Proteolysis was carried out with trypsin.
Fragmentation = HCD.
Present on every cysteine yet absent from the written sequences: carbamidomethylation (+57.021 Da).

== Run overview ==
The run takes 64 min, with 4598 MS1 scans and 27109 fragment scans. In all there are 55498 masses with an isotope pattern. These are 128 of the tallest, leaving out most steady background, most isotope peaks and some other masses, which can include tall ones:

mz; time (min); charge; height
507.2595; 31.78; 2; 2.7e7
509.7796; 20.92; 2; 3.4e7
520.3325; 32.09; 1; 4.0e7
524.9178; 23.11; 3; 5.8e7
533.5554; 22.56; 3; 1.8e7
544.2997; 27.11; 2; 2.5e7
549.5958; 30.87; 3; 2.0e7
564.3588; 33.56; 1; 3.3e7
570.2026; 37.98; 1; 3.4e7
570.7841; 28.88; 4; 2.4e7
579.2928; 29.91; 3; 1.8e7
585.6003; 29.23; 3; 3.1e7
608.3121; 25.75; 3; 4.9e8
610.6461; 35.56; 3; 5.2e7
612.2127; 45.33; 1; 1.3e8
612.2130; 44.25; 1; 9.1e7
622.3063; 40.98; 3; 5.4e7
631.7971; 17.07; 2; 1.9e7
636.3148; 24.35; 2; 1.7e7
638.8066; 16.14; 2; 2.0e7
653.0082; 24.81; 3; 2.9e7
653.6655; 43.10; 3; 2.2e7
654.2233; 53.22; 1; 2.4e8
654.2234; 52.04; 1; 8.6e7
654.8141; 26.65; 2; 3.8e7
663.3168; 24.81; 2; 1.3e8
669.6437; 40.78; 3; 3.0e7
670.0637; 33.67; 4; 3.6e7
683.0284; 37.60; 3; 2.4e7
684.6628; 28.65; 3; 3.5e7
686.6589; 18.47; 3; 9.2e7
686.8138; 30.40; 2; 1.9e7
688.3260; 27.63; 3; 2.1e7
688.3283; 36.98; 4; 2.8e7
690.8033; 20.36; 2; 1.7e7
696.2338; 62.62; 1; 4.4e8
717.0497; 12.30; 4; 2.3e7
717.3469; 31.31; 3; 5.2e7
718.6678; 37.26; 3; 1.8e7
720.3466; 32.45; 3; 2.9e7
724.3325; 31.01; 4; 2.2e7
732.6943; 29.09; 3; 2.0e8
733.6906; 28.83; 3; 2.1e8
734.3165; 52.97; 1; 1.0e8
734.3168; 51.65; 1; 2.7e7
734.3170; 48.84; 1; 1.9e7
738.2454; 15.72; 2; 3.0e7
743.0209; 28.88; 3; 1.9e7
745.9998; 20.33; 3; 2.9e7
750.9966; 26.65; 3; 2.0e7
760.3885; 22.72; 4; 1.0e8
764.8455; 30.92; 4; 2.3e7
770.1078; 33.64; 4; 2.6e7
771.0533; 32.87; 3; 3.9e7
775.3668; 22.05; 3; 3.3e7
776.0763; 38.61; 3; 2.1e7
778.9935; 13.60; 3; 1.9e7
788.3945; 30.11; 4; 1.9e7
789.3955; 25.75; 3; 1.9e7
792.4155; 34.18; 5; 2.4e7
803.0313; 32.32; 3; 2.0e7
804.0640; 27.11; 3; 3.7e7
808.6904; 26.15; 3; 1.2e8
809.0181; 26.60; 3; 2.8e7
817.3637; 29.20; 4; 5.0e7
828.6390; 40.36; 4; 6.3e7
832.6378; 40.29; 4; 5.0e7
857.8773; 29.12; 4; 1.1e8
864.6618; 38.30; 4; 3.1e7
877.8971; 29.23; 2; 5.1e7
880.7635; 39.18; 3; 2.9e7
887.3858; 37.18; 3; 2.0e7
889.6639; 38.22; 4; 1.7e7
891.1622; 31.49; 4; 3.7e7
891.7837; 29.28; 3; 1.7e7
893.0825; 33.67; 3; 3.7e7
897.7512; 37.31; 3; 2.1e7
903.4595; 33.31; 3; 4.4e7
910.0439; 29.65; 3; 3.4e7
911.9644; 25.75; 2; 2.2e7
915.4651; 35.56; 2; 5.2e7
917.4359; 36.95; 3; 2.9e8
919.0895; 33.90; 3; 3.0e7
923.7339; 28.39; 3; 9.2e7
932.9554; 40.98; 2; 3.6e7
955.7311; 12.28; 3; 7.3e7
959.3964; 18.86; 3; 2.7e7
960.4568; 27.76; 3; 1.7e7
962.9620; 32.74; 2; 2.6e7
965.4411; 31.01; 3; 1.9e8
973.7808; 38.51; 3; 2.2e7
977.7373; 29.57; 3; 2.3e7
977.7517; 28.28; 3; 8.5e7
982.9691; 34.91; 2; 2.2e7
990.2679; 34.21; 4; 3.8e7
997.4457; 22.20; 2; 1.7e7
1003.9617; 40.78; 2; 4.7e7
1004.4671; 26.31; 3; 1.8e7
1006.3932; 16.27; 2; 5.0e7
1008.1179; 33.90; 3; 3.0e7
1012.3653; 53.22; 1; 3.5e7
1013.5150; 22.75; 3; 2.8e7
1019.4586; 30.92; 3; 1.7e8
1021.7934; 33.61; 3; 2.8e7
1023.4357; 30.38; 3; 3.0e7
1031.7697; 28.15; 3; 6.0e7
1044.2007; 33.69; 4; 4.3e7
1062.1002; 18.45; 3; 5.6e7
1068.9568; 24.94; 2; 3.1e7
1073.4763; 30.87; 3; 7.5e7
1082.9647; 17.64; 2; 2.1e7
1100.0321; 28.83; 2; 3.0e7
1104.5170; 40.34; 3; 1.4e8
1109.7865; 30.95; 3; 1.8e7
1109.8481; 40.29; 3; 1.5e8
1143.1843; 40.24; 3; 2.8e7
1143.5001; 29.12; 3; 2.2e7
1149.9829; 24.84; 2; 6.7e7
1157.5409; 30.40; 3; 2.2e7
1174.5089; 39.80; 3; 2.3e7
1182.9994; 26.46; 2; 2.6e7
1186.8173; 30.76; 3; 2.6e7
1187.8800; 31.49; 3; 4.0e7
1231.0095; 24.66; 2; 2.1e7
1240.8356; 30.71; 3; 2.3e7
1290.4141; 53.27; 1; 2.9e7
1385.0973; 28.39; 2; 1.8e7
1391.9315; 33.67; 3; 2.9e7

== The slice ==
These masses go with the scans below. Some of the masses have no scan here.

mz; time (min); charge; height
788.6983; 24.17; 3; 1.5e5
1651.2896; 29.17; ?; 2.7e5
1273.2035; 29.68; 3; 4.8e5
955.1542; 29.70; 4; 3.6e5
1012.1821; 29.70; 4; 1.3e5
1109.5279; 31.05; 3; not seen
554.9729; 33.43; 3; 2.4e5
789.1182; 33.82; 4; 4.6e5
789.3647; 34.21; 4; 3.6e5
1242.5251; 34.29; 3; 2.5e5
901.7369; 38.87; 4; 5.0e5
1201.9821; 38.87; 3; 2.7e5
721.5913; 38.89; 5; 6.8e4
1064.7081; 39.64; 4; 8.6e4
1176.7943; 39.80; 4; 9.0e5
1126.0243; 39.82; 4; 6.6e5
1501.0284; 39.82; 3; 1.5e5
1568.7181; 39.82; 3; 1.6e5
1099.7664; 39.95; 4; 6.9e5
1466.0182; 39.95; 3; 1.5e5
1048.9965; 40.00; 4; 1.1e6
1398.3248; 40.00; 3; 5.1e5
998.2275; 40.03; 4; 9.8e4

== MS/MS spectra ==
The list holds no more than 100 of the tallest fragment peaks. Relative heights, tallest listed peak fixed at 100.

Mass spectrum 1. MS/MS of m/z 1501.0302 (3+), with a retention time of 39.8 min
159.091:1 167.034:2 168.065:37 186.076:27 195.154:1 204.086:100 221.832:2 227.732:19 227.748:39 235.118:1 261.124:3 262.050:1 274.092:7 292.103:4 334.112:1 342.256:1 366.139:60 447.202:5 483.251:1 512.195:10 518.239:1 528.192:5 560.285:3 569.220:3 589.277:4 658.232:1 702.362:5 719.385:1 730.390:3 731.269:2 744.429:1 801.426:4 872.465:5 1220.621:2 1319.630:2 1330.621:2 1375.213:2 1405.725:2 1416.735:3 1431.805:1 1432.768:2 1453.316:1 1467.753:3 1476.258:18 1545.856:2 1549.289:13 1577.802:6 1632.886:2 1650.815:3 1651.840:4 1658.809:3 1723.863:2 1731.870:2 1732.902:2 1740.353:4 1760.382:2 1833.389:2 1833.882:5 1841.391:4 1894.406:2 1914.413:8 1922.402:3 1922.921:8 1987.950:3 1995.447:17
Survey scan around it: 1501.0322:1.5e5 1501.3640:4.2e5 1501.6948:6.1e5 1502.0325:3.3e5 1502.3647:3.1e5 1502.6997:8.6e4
First choice: AAPYWIVAPHNLVLSPGENGTLICR plus an N-glycan near 1753 Da; its composition is open 90%
Fragment matches: 159.09 imm W; 168.07 ox HexNAc-2H2O; 186.08 ox HexNAc-H2O; 204.09 ox HexNAc; 235.12 int(PH); 261.12 int(PY); 366.14 ox HexHexNAc; 447.20 int(PYW); 512.20 ox HexHexNAcFuc; 518.24 int(APYW); 528.19 ox Hex2HexNAc; 560.29 int(PYWI); 589.28 b5; 702.36 b6; 719.39 y6; 730.39 int(PYWIVA); 801.43 b7; 872.47 b8; 1220.62 b11; 1432.77 b13; 1476.26 Y1²⁺; 1545.86 b14; 1549.29 Y1+Fuc²⁺; 1577.80 Y2²⁺; 1632.89 b15; 1650.82 Y2+Fuc²⁺; 1658.81 Y3²⁺

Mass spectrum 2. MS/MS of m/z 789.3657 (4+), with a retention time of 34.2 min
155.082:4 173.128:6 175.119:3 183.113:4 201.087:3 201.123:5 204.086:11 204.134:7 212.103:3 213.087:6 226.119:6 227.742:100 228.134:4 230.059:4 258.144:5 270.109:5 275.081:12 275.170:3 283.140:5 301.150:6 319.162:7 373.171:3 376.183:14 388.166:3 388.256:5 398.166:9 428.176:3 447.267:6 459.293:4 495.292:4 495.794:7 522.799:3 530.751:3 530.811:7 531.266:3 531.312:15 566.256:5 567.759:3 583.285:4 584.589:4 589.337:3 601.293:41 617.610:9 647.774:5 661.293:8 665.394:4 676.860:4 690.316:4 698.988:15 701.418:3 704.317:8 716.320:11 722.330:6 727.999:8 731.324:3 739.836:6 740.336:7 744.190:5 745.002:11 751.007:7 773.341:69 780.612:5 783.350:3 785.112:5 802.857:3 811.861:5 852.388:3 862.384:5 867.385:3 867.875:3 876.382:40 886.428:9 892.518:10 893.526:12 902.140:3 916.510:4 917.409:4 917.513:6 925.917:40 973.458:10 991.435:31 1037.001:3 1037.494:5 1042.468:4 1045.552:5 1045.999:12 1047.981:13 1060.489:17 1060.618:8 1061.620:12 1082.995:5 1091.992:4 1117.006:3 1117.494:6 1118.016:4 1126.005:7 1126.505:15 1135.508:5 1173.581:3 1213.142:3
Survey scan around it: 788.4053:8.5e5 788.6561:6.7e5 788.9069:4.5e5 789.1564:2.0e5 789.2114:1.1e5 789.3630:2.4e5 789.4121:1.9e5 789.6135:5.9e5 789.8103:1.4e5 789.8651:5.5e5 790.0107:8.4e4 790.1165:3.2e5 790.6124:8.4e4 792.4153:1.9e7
First choice: CNLGNLHTSHCLASGEVMISSLGDPQGN(+0.98)GK 98%
Fragment matches: 173.13 int(IS-CO); 183.11 int(IS-H2O); 201.12 int(IS); 204.13 y2; 213.09 int(DP); 226.12 int(PQ); 228.13 int(NL); 258.14 int(SLG); 270.11 int(GDP); 275.08 b2; 283.14 int(PQG); 301.15 y6²⁺; 319.16 y3; 373.17 int(SGEV); 376.18 y4; 388.17 b3; 398.17 int(GDPQ); 530.75 y11²⁺; 567.76 b10²⁺; 584.59 b16³⁺; 601.29 y6; 617.61 b17³⁺; 647.77 b11²⁺; 661.29 b18³⁺; 698.99 b19³⁺; 704.32 b12²⁺; 716.32 y7; 728.00 b20³⁺; 731.32 b13-NH3²⁺; 739.84 b13²⁺; 740.34 b13²⁺ iso1; 773.34 y8; 783.35 b14²⁺; 785.11 parent-NH3⁴⁺; 802.86 b15-H2O²⁺; 811.86 b15²⁺; 867.39 b16-H2O²⁺; 867.88 b16-NH3²⁺; 876.38 b16²⁺; 886.43 y9; 917.41 b17-NH3²⁺; 925.92 b17²⁺; 973.46 y10; 991.44 b18²⁺; 1047.98 b19²⁺; 1060.49 y11; 1126.01 b21-H2O²⁺; 1126.51 b21-NH3²⁺; 1173.58 y12

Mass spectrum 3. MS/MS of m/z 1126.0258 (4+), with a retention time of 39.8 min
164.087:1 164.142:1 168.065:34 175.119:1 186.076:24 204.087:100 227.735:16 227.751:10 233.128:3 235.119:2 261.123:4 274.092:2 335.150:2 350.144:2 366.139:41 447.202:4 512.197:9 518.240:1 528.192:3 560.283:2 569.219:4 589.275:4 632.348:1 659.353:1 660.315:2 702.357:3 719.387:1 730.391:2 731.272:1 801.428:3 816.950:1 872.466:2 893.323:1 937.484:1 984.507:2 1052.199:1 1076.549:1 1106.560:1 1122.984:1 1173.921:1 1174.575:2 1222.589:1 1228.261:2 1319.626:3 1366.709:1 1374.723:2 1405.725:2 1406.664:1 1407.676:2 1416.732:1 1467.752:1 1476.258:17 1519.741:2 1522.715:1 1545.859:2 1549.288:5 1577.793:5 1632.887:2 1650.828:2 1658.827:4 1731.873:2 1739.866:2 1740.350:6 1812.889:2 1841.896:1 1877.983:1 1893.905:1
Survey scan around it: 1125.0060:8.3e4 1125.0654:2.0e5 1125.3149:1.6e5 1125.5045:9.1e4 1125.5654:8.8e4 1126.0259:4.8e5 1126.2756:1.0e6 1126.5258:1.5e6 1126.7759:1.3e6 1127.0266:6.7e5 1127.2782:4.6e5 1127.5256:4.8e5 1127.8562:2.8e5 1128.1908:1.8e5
First choice: AAPYWIVAPHNLVLSPGENGTLICR, glycosylated (about 1753 Da of glycan, composition uncertain) 90%
Fragment matches: 168.07 ox HexNAc-2H2O; 175.12 y1; 186.08 ox HexNAc-H2O; 204.09 ox HexNAc; 233.13 int(PY-CO); 235.12 int(PH); 261.12 int(PY); 335.15 y2; 366.14 ox HexHexNAc; 447.20 int(PYW); 512.20 ox HexHexNAcFuc; 518.24 int(APYW); 528.19 ox Hex2HexNAc; 560.28 int(PYWI); 589.28 b5; 659.35 int(PYWIV); 702.36 b6; 719.39 y6; 730.39 int(PYWIVA); 801.43 b7; 816.95 b15²⁺; 872.47 b8; 984.51 Y1³⁺; 1052.20 Y2³⁺; 1374.72 Y0²⁺; 1476.26 Y1²⁺; 1545.86 b14; 1549.29 Y1+Fuc²⁺; 1577.79 Y2²⁺; 1632.89 b15; 1650.83 Y2+Fuc²⁺; 1658.83 Y3²⁺; 1739.87 Y4²⁺

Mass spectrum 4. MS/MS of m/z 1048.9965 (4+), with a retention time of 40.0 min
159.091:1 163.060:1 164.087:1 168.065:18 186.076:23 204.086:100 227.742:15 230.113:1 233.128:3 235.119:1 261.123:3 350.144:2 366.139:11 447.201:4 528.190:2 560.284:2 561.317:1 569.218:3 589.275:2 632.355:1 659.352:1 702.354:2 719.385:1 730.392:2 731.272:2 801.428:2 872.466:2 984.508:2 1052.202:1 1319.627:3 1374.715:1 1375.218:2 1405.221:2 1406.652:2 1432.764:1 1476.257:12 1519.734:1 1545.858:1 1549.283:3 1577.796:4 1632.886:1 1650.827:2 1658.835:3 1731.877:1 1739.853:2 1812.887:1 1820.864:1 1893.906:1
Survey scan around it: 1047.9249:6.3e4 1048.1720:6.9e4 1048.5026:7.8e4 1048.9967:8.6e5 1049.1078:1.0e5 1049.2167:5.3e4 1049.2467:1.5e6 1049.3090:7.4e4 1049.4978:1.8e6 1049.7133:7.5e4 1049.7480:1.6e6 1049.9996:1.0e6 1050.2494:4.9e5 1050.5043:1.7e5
First choice: AAPYWIVAPHNLVLSPGEN(+1444.53)GTLICR 90%
Fragment matches: 159.09 imm W; 168.07 ox HexNAc-2H2O; 186.08 ox HexNAc-H2O; 204.09 ox HexNAc; 233.13 int(PY-CO); 235.12 int(PH); 261.12 int(PY); 366.14 ox HexHexNAc; 447.20 int(PYW); 528.19 ox Hex2HexNAc; 560.28 int(PYWI); 561.32 y4; 589.28 b5; 659.35 int(PYWIV); 702.35 b6; 719.39 y6; 730.39 int(PYWIVA); 801.43 b7; 872.47 b8; 984.51 Y1³⁺; 1052.20 Y2³⁺; 1374.72 Y0²⁺; 1375.22 Y0²⁺ iso1; 1432.76 b13; 1476.26 Y1²⁺; 1545.86 b14; 1549.28 Y1+Fuc²⁺; 1577.80 Y2²⁺; 1632.89 b15; 1650.83 Y2+Fuc²⁺; 1739.85 Y4²⁺; 1820.86 Y5²⁺

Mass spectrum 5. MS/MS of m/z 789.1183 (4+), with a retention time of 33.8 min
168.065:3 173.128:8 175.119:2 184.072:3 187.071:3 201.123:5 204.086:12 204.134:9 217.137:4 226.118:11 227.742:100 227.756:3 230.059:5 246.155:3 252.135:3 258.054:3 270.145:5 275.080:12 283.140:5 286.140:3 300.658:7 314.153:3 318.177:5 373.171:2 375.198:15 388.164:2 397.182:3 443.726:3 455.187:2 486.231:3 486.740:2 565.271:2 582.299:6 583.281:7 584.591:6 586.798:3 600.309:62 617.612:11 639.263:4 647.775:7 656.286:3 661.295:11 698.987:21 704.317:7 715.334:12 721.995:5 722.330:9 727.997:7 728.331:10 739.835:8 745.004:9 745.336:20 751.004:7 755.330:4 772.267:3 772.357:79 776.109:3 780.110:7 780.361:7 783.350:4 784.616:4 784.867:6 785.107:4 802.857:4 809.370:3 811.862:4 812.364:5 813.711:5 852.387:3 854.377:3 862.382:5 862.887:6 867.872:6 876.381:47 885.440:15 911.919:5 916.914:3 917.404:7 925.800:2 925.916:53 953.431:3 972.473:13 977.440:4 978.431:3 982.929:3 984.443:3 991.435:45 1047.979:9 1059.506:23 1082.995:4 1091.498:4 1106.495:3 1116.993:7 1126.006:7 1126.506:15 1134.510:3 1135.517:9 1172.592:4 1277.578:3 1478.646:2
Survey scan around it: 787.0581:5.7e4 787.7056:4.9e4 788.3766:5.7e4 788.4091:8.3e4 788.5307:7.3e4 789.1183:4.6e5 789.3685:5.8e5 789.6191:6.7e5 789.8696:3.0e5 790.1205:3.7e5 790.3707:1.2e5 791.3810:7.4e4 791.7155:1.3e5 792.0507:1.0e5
Relative to scan 2, this peptide measures about 0.99 Da lighter. Recurring here: that scan's b17²⁺, b17³⁺, b18²⁺, b18³⁺, b19²⁺, b19³⁺, b20³⁺ and y2. Moved by the same mass, divided by the ion's charge: that scan's y3 to 318.18, y4 to 375.20, y6 to 600.31, y6²⁺ to 300.66, y7 to 715.33.
First choice: CNLGNLHTSHCLASGEVMISSLGDPQGNGK 99%
Fragment matches: 173.13 int(IS-CO); 187.07 int(GE); 201.12 int(IS); 204.13 y2; 226.12 int(PQ); 252.14 y5²⁺; 258.05 b2-NH3; 275.08 b2; 283.14 int(PQG); 286.14 int(GEV); 300.66 y6²⁺; 318.18 y3; 373.17 int(SGEV); 375.20 y4; 388.16 b3; 397.18 int(PQGN); 486.23 y5-NH3; 486.74 y10²⁺; 583.28 y6-NH3; 584.59 b16³⁺; 586.80 y12²⁺; 600.31 y6; 617.61 b17³⁺; 639.26 b11-NH3²⁺; 647.78 b11²⁺; 661.30 b18³⁺; 698.99 b19³⁺; 704.32 b12²⁺; 715.33 y7; 728.00 b20³⁺; 728.33 b20³⁺ iso1; 739.84 b13²⁺; 755.33 y8-NH3; 772.36 y8; 783.35 b14²⁺; 784.62 parent-H2O⁴⁺; 784.87 parent-NH3⁴⁺; 802.86 b15-H2O²⁺; 809.37 b7; 811.86 b15²⁺; 812.36 b15²⁺ iso1; 813.71 b23³⁺; 867.87 b16-NH3²⁺; 876.38 b16²⁺; 885.44 y9; 916.91 b17-H2O²⁺; 917.40 b17-NH3²⁺; 925.92 b17²⁺; 972.47 y10; 982.93 b18-NH3²⁺; 991.44 b18²⁺; 1047.98 b19²⁺; 1059.51 y11; 1091.50 b20²⁺; 1126.01 b21-H2O²⁺; 1126.51 b21-NH3²⁺; 1134.51 b10; 1172.59 y12; 1277.58 b24²⁺

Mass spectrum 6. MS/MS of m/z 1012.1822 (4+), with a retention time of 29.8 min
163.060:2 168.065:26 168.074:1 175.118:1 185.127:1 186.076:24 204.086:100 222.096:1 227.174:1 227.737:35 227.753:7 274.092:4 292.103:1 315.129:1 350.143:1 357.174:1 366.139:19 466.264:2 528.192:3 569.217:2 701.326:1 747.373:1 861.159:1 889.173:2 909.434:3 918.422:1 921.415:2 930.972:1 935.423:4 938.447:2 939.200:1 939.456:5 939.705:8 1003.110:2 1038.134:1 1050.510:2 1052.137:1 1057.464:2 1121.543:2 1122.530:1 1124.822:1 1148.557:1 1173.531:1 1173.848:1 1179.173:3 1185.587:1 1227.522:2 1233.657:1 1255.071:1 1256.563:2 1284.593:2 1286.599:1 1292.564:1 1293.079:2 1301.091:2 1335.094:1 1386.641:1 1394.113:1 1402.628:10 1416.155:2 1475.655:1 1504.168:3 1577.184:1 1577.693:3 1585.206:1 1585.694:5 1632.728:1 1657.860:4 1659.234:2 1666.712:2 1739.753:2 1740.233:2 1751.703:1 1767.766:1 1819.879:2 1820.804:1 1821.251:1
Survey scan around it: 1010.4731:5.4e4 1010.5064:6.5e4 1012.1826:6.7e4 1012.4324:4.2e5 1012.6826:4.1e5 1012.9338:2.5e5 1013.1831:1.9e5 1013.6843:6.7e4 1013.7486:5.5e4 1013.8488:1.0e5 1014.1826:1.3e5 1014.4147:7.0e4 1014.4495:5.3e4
First choice: ILDQACGTDNQTYASSCHLFATK carrying about 1445 Da of N-glycan of unsettled composition 90%
Fragment matches: 168.07 ox HexNAc-2H2O; 186.08 ox HexNAc-H2O; 204.09 ox HexNAc; 227.17 b2; 315.13 int(DQA); 357.17 int(LDQ); 366.14 ox HexHexNAc; 466.26 y4; 528.19 ox Hex2HexNAc; 701.33 b6; 935.42 Y1³⁺; 1003.11 Y2³⁺; 1050.51 y9; 1057.46 y19-H2O²⁺; 1121.54 y10; 1284.59 y11; 1301.09 Y0²⁺; 1402.63 Y1²⁺; 1475.66 Y1+Fuc²⁺; 1504.17 Y2²⁺; 1577.18 Y2+Fuc²⁺; 1577.69 Y2+Fuc²⁺ iso1; 1585.21 Y3²⁺

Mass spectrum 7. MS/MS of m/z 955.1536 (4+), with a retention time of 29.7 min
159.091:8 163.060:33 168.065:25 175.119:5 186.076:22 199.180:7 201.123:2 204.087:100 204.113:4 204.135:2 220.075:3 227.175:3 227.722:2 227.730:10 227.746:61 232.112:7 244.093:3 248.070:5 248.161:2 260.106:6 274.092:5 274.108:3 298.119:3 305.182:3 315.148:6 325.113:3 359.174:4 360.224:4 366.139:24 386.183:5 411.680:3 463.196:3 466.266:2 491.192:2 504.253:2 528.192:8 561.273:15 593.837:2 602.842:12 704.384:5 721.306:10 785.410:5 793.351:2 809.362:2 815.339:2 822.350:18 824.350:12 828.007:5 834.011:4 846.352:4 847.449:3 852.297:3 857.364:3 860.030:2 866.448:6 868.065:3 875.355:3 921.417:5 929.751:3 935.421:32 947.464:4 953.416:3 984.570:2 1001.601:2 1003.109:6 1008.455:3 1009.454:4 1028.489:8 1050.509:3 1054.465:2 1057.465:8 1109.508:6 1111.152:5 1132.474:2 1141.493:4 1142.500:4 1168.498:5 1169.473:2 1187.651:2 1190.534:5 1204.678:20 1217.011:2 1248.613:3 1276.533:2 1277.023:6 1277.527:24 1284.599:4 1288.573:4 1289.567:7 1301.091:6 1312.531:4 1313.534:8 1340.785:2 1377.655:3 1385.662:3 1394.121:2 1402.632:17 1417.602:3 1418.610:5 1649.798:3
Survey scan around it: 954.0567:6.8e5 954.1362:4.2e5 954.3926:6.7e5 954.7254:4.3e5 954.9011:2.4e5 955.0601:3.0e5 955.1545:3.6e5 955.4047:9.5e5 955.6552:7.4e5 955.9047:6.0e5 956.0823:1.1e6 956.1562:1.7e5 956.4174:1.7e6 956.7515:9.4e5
First choice: ILDQACGTDN(+1216.42)QTYASSCHLFATK 90%
Fragment matches: 168.07 ox HexNAc-2H2O; 186.08 ox HexNAc-H2O; 199.18 a2; 204.09 ox HexNAc; 227.18 b2; 248.16 y2; 366.14 ox HexHexNAc; 466.27 y4; 528.19 ox Hex2HexNAc; 561.27 y10²⁺; 935.42 Y1³⁺; 1003.11 Y2³⁺; 1050.51 y9; 1057.47 y19-H2O²⁺; 1111.15 Y4³⁺; 1168.50 b21-H2O²⁺; 1284.60 y11; 1301.09 Y0²⁺; 1385.66 y12; 1402.63 Y1²⁺

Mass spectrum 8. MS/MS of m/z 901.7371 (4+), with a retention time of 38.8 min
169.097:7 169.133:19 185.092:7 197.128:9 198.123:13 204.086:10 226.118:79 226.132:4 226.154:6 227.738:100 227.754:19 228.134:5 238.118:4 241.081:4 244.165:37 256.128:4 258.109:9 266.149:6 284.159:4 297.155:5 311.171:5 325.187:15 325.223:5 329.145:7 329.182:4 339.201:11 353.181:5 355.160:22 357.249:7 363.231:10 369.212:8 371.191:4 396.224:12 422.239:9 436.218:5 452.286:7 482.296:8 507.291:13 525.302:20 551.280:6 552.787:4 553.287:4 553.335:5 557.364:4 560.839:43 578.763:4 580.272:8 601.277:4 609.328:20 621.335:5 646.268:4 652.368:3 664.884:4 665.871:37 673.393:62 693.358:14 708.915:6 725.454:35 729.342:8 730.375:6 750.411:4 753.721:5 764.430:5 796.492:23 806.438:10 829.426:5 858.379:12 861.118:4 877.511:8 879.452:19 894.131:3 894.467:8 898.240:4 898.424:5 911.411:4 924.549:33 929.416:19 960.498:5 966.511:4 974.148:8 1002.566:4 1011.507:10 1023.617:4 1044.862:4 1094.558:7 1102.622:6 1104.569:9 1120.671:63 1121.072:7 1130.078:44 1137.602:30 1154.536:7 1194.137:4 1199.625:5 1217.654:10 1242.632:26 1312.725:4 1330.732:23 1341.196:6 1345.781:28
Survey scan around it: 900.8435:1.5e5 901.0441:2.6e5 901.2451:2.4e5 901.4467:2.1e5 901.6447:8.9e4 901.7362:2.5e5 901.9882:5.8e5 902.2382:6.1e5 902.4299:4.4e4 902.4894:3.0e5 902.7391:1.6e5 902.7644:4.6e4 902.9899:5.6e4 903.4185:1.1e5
First choice: EAKPVPQEPQILPSVSTEQEAPQPVQAPASLLPK 99%
Fragment matches: 169.10 int(AP); 169.13 int(PV-CO); 185.09 int(PS); 197.13 int(PV); 198.12 int(PQ-CO); 226.12 int(PQ); 226.15 y2-H2O; 228.13 int(VQ); 238.12 int(PAS-H2O); 244.17 y2; 256.13 int(PAS); 258.11 int(QE); 266.15 int(PSV-H2O); 284.16 int(PSV); 297.16 int(APQ); 311.17 b3-H2O; 325.19 int(VPQ); 325.22 int(KPV); 329.15 int(QEA); 329.18 b3; 339.20 int(PQI); 355.16 int(PQE); 357.25 y3; 363.23 y7²⁺; 369.21 int(PASL); 371.19 int(PSVS); 396.22 int(PVQA); 422.24 int(PVPQ); 452.29 int(PQIL); 482.30 int(PASLL); 507.29 b5-H2O; 525.30 b5; 551.28 int(PVPQE); 552.79 b10²⁺; 553.29 b10²⁺ iso1; 557.36 y5; 560.84 y11²⁺; 580.27 int(PQEPQ); 601.28 int(PSVSTE); 609.33 b11²⁺; 621.34 int(PQPVQA); 664.88 y13-NH3²⁺; 665.87 b12²⁺; 673.39 y13²⁺; 693.36 int(PQEPQI); 708.92 y14²⁺; 725.45 y7; 750.41 b7; 764.43 y15-H2O²⁺; 796.49 y8; 879.45 b8; 924.55 y9; 1023.62 y10; 1094.56 b20²⁺; 1104.57 b10; 1120.67 y11; 1121.07 b21-H2O²⁺; 1130.08 b21²⁺; 1137.60 y22²⁺; 1194.14 y23²⁺; 1217.65 b11; 1242.63 b23²⁺; 1312.73 b12-H2O; 1330.73 b12; 1345.78 y13

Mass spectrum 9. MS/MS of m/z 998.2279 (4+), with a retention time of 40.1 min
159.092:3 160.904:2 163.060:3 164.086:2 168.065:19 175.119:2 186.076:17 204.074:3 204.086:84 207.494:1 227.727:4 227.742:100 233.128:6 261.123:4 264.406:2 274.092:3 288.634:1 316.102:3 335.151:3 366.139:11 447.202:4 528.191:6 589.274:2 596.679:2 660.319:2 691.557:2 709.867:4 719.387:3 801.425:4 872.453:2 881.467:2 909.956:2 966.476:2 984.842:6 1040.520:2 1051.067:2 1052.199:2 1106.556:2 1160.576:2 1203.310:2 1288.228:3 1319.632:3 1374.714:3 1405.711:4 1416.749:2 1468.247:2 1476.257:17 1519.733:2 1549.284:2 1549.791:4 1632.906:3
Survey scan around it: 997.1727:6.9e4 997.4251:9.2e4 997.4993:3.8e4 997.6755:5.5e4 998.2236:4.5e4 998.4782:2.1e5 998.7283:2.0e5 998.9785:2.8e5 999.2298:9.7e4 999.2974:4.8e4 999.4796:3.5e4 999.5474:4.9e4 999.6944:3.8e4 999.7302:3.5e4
First choice: AAPYWIVAPHNLVLSPGEN(+1241.45)GTLICR 90%
Fragment matches: 159.09 imm W; 168.07 ox HexNAc-2H2O; 175.12 y1; 186.08 ox HexNAc-H2O; 204.09 ox HexNAc; 233.13 int(PY-CO); 261.12 int(PY); 335.15 y2; 366.14 ox HexHexNAc; 447.20 int(PYW); 528.19 ox Hex2HexNAc; 589.27 b5; 719.39 y6; 801.43 b7; 872.45 b8; 881.47 y16-H2O²⁺; 1052.20 Y2³⁺; 1374.71 Y0²⁺; 1476.26 Y1²⁺; 1549.28 Y1+Fuc²⁺; 1549.79 Y1+Fuc²⁺ iso1; 1632.91 b15

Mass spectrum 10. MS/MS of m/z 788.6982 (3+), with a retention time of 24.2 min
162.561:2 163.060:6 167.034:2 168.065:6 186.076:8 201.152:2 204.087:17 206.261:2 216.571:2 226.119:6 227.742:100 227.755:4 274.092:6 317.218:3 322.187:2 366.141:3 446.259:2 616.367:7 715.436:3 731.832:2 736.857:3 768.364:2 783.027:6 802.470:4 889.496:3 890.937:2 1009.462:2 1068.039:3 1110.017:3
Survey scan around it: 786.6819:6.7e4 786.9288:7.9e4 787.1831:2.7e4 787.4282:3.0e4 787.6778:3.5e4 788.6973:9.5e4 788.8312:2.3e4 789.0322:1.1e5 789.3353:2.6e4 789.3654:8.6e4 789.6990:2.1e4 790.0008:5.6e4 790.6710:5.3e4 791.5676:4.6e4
First choice: ENTEHSTTSTADSNSSVAVEGLK 90%
Fragment matches: 317.22 y3; 446.26 y4; 616.37 y6; 715.44 y7; 783.03 parent-NH3³⁺; 802.47 y8; 889.50 y9

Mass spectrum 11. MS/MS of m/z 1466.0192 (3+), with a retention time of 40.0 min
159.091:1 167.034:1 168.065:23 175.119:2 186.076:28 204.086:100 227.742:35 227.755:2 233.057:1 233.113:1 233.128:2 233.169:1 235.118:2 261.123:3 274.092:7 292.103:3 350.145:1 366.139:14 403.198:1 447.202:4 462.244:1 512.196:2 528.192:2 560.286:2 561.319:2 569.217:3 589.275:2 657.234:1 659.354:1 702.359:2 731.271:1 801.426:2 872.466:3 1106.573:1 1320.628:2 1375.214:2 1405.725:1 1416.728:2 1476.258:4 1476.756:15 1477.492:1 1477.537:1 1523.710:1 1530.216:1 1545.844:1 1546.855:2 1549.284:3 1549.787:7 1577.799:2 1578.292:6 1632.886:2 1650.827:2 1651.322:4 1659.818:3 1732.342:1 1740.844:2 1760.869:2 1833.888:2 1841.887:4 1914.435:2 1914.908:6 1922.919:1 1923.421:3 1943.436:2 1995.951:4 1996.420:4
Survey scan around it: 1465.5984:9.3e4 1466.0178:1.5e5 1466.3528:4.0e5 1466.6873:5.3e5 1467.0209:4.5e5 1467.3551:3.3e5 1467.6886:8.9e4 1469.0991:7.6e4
First choice: AAPYWIVAPHNLVLSPGENGTLICR plus an N-glycan near 1648 Da; its composition is open 90%
Fragment matches: 159.09 imm W; 168.07 ox HexNAc-2H2O; 175.12 y1; 186.08 ox HexNAc-H2O; 204.09 ox HexNAc; 233.13 int(PY-CO); 235.12 int(PH); 261.12 int(PY); 366.14 ox HexHexNAc; 403.20 b4; 447.20 int(PYW); 462.24 int(PHNL); 512.20 ox HexHexNAcFuc; 528.19 ox Hex2HexNAc; 560.29 int(PYWI); 561.32 y4; 589.28 b5; 659.35 int(PYWIV); 702.36 b6; 801.43 b7; 872.47 b8; 1106.57 b10; 1476.26 Y1²⁺; 1545.84 b14; 1546.86 b14 iso1; 1549.28 Y1+Fuc²⁺; 1549.79 Y1+Fuc²⁺ iso1; 1577.80 Y2²⁺; 1578.29 Y2²⁺ iso1; 1632.89 b15; 1650.83 Y2+Fuc²⁺; 1651.32 Y2+Fuc²⁺ iso1

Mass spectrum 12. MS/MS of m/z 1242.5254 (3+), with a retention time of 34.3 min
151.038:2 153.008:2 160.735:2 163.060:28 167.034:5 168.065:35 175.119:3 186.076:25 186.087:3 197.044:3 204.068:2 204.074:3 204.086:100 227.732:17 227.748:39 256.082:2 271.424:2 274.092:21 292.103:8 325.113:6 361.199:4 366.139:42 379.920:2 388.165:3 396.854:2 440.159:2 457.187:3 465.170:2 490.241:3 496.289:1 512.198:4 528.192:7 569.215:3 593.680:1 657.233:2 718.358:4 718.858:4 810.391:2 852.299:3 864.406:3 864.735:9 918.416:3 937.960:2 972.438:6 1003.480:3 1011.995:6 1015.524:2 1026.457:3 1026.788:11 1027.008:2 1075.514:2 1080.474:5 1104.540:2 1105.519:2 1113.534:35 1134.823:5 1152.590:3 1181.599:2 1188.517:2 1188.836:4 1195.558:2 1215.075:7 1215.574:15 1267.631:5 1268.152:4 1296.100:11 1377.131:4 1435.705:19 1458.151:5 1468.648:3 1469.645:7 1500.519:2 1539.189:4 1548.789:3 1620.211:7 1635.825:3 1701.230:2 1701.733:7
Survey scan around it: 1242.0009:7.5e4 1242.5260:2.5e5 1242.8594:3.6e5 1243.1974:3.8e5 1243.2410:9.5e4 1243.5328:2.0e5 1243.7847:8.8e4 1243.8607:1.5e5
First choice: CNISLPGEHNANLIEWR plus an N-glycan near 1703 Da; its composition is open 90%
Fragment matches: 168.07 ox HexNAc-2H2O; 175.12 y1; 186.08 ox HexNAc-H2O; 186.09 int(NA); 204.09 ox HexNAc; 361.20 y2; 366.14 ox HexHexNAc; 388.17 b3; 457.19 b4-H2O; 490.24 y3; 528.19 ox Hex2HexNAc; 718.36 y12²⁺; 718.86 y12²⁺ iso1; 810.39 Y2³⁺; 864.41 Y3³⁺; 864.74 Y3³⁺ iso1; 918.42 Y4³⁺; 972.44 Y5³⁺; 1012.00 Y0²⁺; 1015.52 y8; 1113.53 Y1²⁺; 1152.59 y9; 1215.08 Y2²⁺; 1215.57 Y2²⁺ iso1; 1296.10 Y3²⁺; 1377.13 Y4²⁺; 1435.71 y12; 1458.15 Y5²⁺; 1548.79 y13; 1635.83 y14

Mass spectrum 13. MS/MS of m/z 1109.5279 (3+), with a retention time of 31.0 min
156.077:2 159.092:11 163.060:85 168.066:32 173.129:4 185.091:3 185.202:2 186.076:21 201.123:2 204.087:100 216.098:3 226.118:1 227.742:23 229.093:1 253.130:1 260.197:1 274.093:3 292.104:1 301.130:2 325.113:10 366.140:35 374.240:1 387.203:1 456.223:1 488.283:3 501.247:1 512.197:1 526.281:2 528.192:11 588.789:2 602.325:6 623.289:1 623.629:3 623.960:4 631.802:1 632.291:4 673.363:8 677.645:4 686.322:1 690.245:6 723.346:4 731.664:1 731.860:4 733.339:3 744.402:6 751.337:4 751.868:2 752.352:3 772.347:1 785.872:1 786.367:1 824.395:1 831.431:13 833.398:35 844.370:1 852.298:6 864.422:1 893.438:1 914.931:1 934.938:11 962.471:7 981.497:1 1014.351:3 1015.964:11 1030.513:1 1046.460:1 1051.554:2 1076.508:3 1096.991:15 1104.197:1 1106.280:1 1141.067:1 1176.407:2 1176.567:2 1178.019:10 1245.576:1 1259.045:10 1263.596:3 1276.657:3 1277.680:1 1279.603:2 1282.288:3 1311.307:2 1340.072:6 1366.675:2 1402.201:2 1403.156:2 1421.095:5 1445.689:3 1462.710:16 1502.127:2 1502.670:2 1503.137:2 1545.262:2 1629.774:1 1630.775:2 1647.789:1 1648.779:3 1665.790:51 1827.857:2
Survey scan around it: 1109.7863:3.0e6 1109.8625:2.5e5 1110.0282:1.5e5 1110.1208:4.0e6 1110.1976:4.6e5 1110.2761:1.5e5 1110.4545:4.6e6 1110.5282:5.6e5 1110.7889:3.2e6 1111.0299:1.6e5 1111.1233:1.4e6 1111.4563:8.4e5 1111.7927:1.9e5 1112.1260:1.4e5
First choice: GSPGSIQGTTCPGTQLGPQPAASPSQLPADQSPH 50%
Fragment matches: 156.08 y1; 253.13 y2; 588.79 y11²⁺; 751.34 y7; 751.87 y15²⁺; 864.42 y8; 1046.46 b11; 1141.07 y23²⁺; 1176.57 y11; 1245.58 y12-H2O; 1263.60 y12; 1462.71 y29-NH3²⁺; 1630.78 y16

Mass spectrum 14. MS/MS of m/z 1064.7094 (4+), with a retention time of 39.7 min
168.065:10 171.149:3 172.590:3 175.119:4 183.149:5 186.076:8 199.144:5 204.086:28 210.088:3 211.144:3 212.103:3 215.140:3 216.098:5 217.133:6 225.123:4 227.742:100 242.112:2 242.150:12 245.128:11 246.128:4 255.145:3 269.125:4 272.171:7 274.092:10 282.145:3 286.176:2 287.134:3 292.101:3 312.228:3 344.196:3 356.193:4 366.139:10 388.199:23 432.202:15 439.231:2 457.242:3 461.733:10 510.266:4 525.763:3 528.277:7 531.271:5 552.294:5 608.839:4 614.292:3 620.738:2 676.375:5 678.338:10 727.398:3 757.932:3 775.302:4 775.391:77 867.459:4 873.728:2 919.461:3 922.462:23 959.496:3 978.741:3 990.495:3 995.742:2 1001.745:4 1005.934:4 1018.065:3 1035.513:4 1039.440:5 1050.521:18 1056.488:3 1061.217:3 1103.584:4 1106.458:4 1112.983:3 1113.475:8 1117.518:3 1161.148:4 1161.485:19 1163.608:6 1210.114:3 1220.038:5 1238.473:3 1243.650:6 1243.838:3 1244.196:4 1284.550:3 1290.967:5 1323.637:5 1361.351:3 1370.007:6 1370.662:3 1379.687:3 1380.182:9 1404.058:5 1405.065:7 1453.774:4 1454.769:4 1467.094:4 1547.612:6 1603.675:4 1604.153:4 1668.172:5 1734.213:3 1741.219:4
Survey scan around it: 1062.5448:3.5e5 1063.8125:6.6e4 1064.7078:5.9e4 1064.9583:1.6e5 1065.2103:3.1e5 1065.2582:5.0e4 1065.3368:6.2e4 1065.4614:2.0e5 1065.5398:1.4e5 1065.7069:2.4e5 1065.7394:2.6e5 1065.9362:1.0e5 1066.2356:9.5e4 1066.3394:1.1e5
First choice: LQNTAPLECGQGFSQQDNGHCMDTNECIQFPFVCPR 90%
Fragment matches: 175.12 y1; 225.12 b2-NH3; 242.15 b2; 255.15 y2-NH3; 269.13 int(NTA-H2O); 272.17 y2; 287.13 int(NTA); 344.20 int(PFV); 356.19 b3; 388.20 y6²⁺; 432.20 y3; 439.23 b4-H2O; 457.24 b4; 461.73 y7²⁺; 510.27 b5-H2O; 525.76 y8²⁺; 528.28 b5; 531.27 y4; 678.34 y5; 775.39 y6; 867.46 b8; 922.46 y7; 1050.52 y8; 1163.61 y9; 1323.64 y10; 1467.09 b26²⁺; 1741.22 b30²⁺

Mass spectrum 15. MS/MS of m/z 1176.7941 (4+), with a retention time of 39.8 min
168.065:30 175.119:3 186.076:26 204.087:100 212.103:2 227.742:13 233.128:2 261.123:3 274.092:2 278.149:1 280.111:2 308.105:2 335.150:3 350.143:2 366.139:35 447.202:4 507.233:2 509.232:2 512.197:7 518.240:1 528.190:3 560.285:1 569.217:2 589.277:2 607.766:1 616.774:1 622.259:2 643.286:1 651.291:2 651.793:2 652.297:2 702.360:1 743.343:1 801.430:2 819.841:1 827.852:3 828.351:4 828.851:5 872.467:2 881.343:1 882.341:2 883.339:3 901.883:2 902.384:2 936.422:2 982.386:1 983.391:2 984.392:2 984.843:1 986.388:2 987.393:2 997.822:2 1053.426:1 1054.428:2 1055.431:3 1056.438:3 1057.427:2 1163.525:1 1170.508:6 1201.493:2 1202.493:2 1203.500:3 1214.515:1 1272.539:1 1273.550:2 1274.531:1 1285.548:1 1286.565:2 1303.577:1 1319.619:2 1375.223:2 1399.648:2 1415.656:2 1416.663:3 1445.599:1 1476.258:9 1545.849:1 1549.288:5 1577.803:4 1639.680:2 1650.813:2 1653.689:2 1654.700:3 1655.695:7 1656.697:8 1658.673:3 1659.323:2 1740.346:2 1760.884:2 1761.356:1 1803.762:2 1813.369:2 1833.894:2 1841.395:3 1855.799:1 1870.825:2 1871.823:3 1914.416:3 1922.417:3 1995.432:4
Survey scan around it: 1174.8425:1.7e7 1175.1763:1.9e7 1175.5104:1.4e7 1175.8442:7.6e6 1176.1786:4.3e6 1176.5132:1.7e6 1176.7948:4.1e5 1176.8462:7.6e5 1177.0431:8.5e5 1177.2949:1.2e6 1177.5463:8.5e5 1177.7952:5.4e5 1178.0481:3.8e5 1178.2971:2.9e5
First choice: AAPYWIVAPHNLVLSPGENGTLICR carrying about 1956 Da of N-glycan of unsettled composition 90%
Fragment matches: 168.07 ox HexNAc-2H2O; 175.12 y1; 186.08 ox HexNAc-H2O; 204.09 ox HexNAc; 233.13 int(PY-CO); 261.12 int(PY); 335.15 y2; 366.14 ox HexHexNAc; 447.20 int(PYW); 512.20 ox HexHexNAcFuc; 518.24 int(APYW); 528.19 ox Hex2HexNAc; 560.29 int(PYWI); 589.28 b5; 702.36 b6; 801.43 b7; 872.47 b8; 1476.26 Y1²⁺; 1545.85 b14; 1549.29 Y1+Fuc²⁺; 1577.80 Y2²⁺; 1650.81 Y2+Fuc²⁺

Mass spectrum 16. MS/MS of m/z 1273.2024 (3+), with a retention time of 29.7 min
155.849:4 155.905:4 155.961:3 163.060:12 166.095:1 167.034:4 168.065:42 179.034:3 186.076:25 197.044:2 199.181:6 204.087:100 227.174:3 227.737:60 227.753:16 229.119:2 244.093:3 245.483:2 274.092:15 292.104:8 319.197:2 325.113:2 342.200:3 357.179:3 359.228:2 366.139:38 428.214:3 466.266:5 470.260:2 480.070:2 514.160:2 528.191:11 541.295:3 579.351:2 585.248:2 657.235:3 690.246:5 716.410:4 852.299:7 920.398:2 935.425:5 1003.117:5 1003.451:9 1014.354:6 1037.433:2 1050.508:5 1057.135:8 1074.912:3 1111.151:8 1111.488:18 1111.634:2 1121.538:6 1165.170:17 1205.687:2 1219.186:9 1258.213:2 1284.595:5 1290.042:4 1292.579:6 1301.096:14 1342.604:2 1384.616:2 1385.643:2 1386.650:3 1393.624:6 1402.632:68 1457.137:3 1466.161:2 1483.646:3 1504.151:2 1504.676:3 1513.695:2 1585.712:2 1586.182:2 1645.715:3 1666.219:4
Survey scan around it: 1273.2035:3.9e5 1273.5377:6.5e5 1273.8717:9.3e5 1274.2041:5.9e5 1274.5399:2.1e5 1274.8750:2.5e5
First choice: ILDQACGTDNQTYASSCHLFATK carrying about 1216 Da of N-glycan of unsettled composition 90%
Fragment matches: 168.07 ox HexNAc-2H2O; 186.08 ox HexNAc-H2O; 199.18 a2; 204.09 ox HexNAc; 227.17 b2; 229.12 int(LD); 244.09 int(DQ); 319.20 y3; 342.20 b3; 357.18 int(LDQ); 366.14 ox HexHexNAc; 428.21 int(LDQA); 466.27 y4; 470.26 b4; 528.19 ox Hex2HexNAc; 541.30 b5; 579.35 y5; 716.41 y6; 935.43 Y1³⁺; 1003.12 Y2³⁺; 1003.45 Y2³⁺ iso1; 1050.51 y9; 1057.14 Y3³⁺; 1111.15 Y4³⁺; 1111.49 Y4³⁺ iso1; 1121.54 y10; 1165.17 Y5³⁺; 1284.60 y11; 1301.10 Y0²⁺; 1385.64 y12; 1386.65 y12 iso1; 1402.63 Y1²⁺; 1504.15 Y2²⁺; 1513.70 y13; 1666.22 Y4²⁺

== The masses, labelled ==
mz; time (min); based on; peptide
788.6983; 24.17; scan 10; ENTEHSTTSTADSNSSVAVEGLK
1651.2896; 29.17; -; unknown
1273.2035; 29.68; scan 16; ILDQACGTDNQTYASSCHLFATK, glycosylated (about 1216 Da of glycan, composition uncertain)
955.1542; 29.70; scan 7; ILDQACGTDN(+1216.42)QTYASSCHLFATK
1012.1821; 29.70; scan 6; ILDQACGTDNQTYASSCHLFATK carrying about 1445 Da of N-glycan of unsettled composition
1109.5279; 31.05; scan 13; GSPGSIQGTTCPGTQLGPQPAASPSQLPADQSPH (only a guess)
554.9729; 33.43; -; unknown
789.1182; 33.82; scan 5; CNLGNLHTSHCLASGEVMISSLGDPQGNGK
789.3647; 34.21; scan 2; CNLGNLHTSHCLASGEVMISSLGDPQGN(+0.98)GK
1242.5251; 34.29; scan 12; CNISLPGEHNANLIEWR plus an N-glycan near 1703 Da; its composition is open
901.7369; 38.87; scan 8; EAKPVPQEPQILPSVSTEQEAPQPVQAPASLLPK
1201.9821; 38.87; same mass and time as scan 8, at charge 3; EAKPVPQEPQILPSVSTEQEAPQPVQAPASLLPK
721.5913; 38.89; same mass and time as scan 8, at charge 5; EAKPVPQEPQILPSVSTEQEAPQPVQAPASLLPK
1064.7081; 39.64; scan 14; LQNTAPLECGQGFSQQDNGHCMDTNECIQFPFVCPR
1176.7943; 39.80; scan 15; AAPYWIVAPHNLVLSPGENGTLICR with an N-glycan of about 1956 Da, composition not settled
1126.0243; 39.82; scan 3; AAPYWIVAPHNLVLSPGENGTLICR carrying about 1753 Da of N-glycan of unsettled composition
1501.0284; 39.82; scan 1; AAPYWIVAPHNLVLSPGENGTLICR, glycosylated (about 1753 Da of glycan, composition uncertain)
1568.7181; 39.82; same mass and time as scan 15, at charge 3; AAPYWIVAPHNLVLSPGENGTLICR carrying about 1956 Da of N-glycan of unsettled composition
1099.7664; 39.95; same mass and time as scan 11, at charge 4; AAPYWIVAPHNLVLSPGENGTLICR, glycosylated (about 1648 Da of glycan, composition uncertain)
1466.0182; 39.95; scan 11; AAPYWIVAPHNLVLSPGENGTLICR with an N-glycan of about 1648 Da, composition not settled
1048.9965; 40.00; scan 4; AAPYWIVAPHNLVLSPGEN(+1444.53)GTLICR
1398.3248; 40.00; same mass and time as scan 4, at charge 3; AAPYWIVAPHNLVLSPGEN(+1444.53)GTLICR
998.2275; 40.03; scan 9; AAPYWIVAPHNLVLSPGEN(+1241.45)GTLICR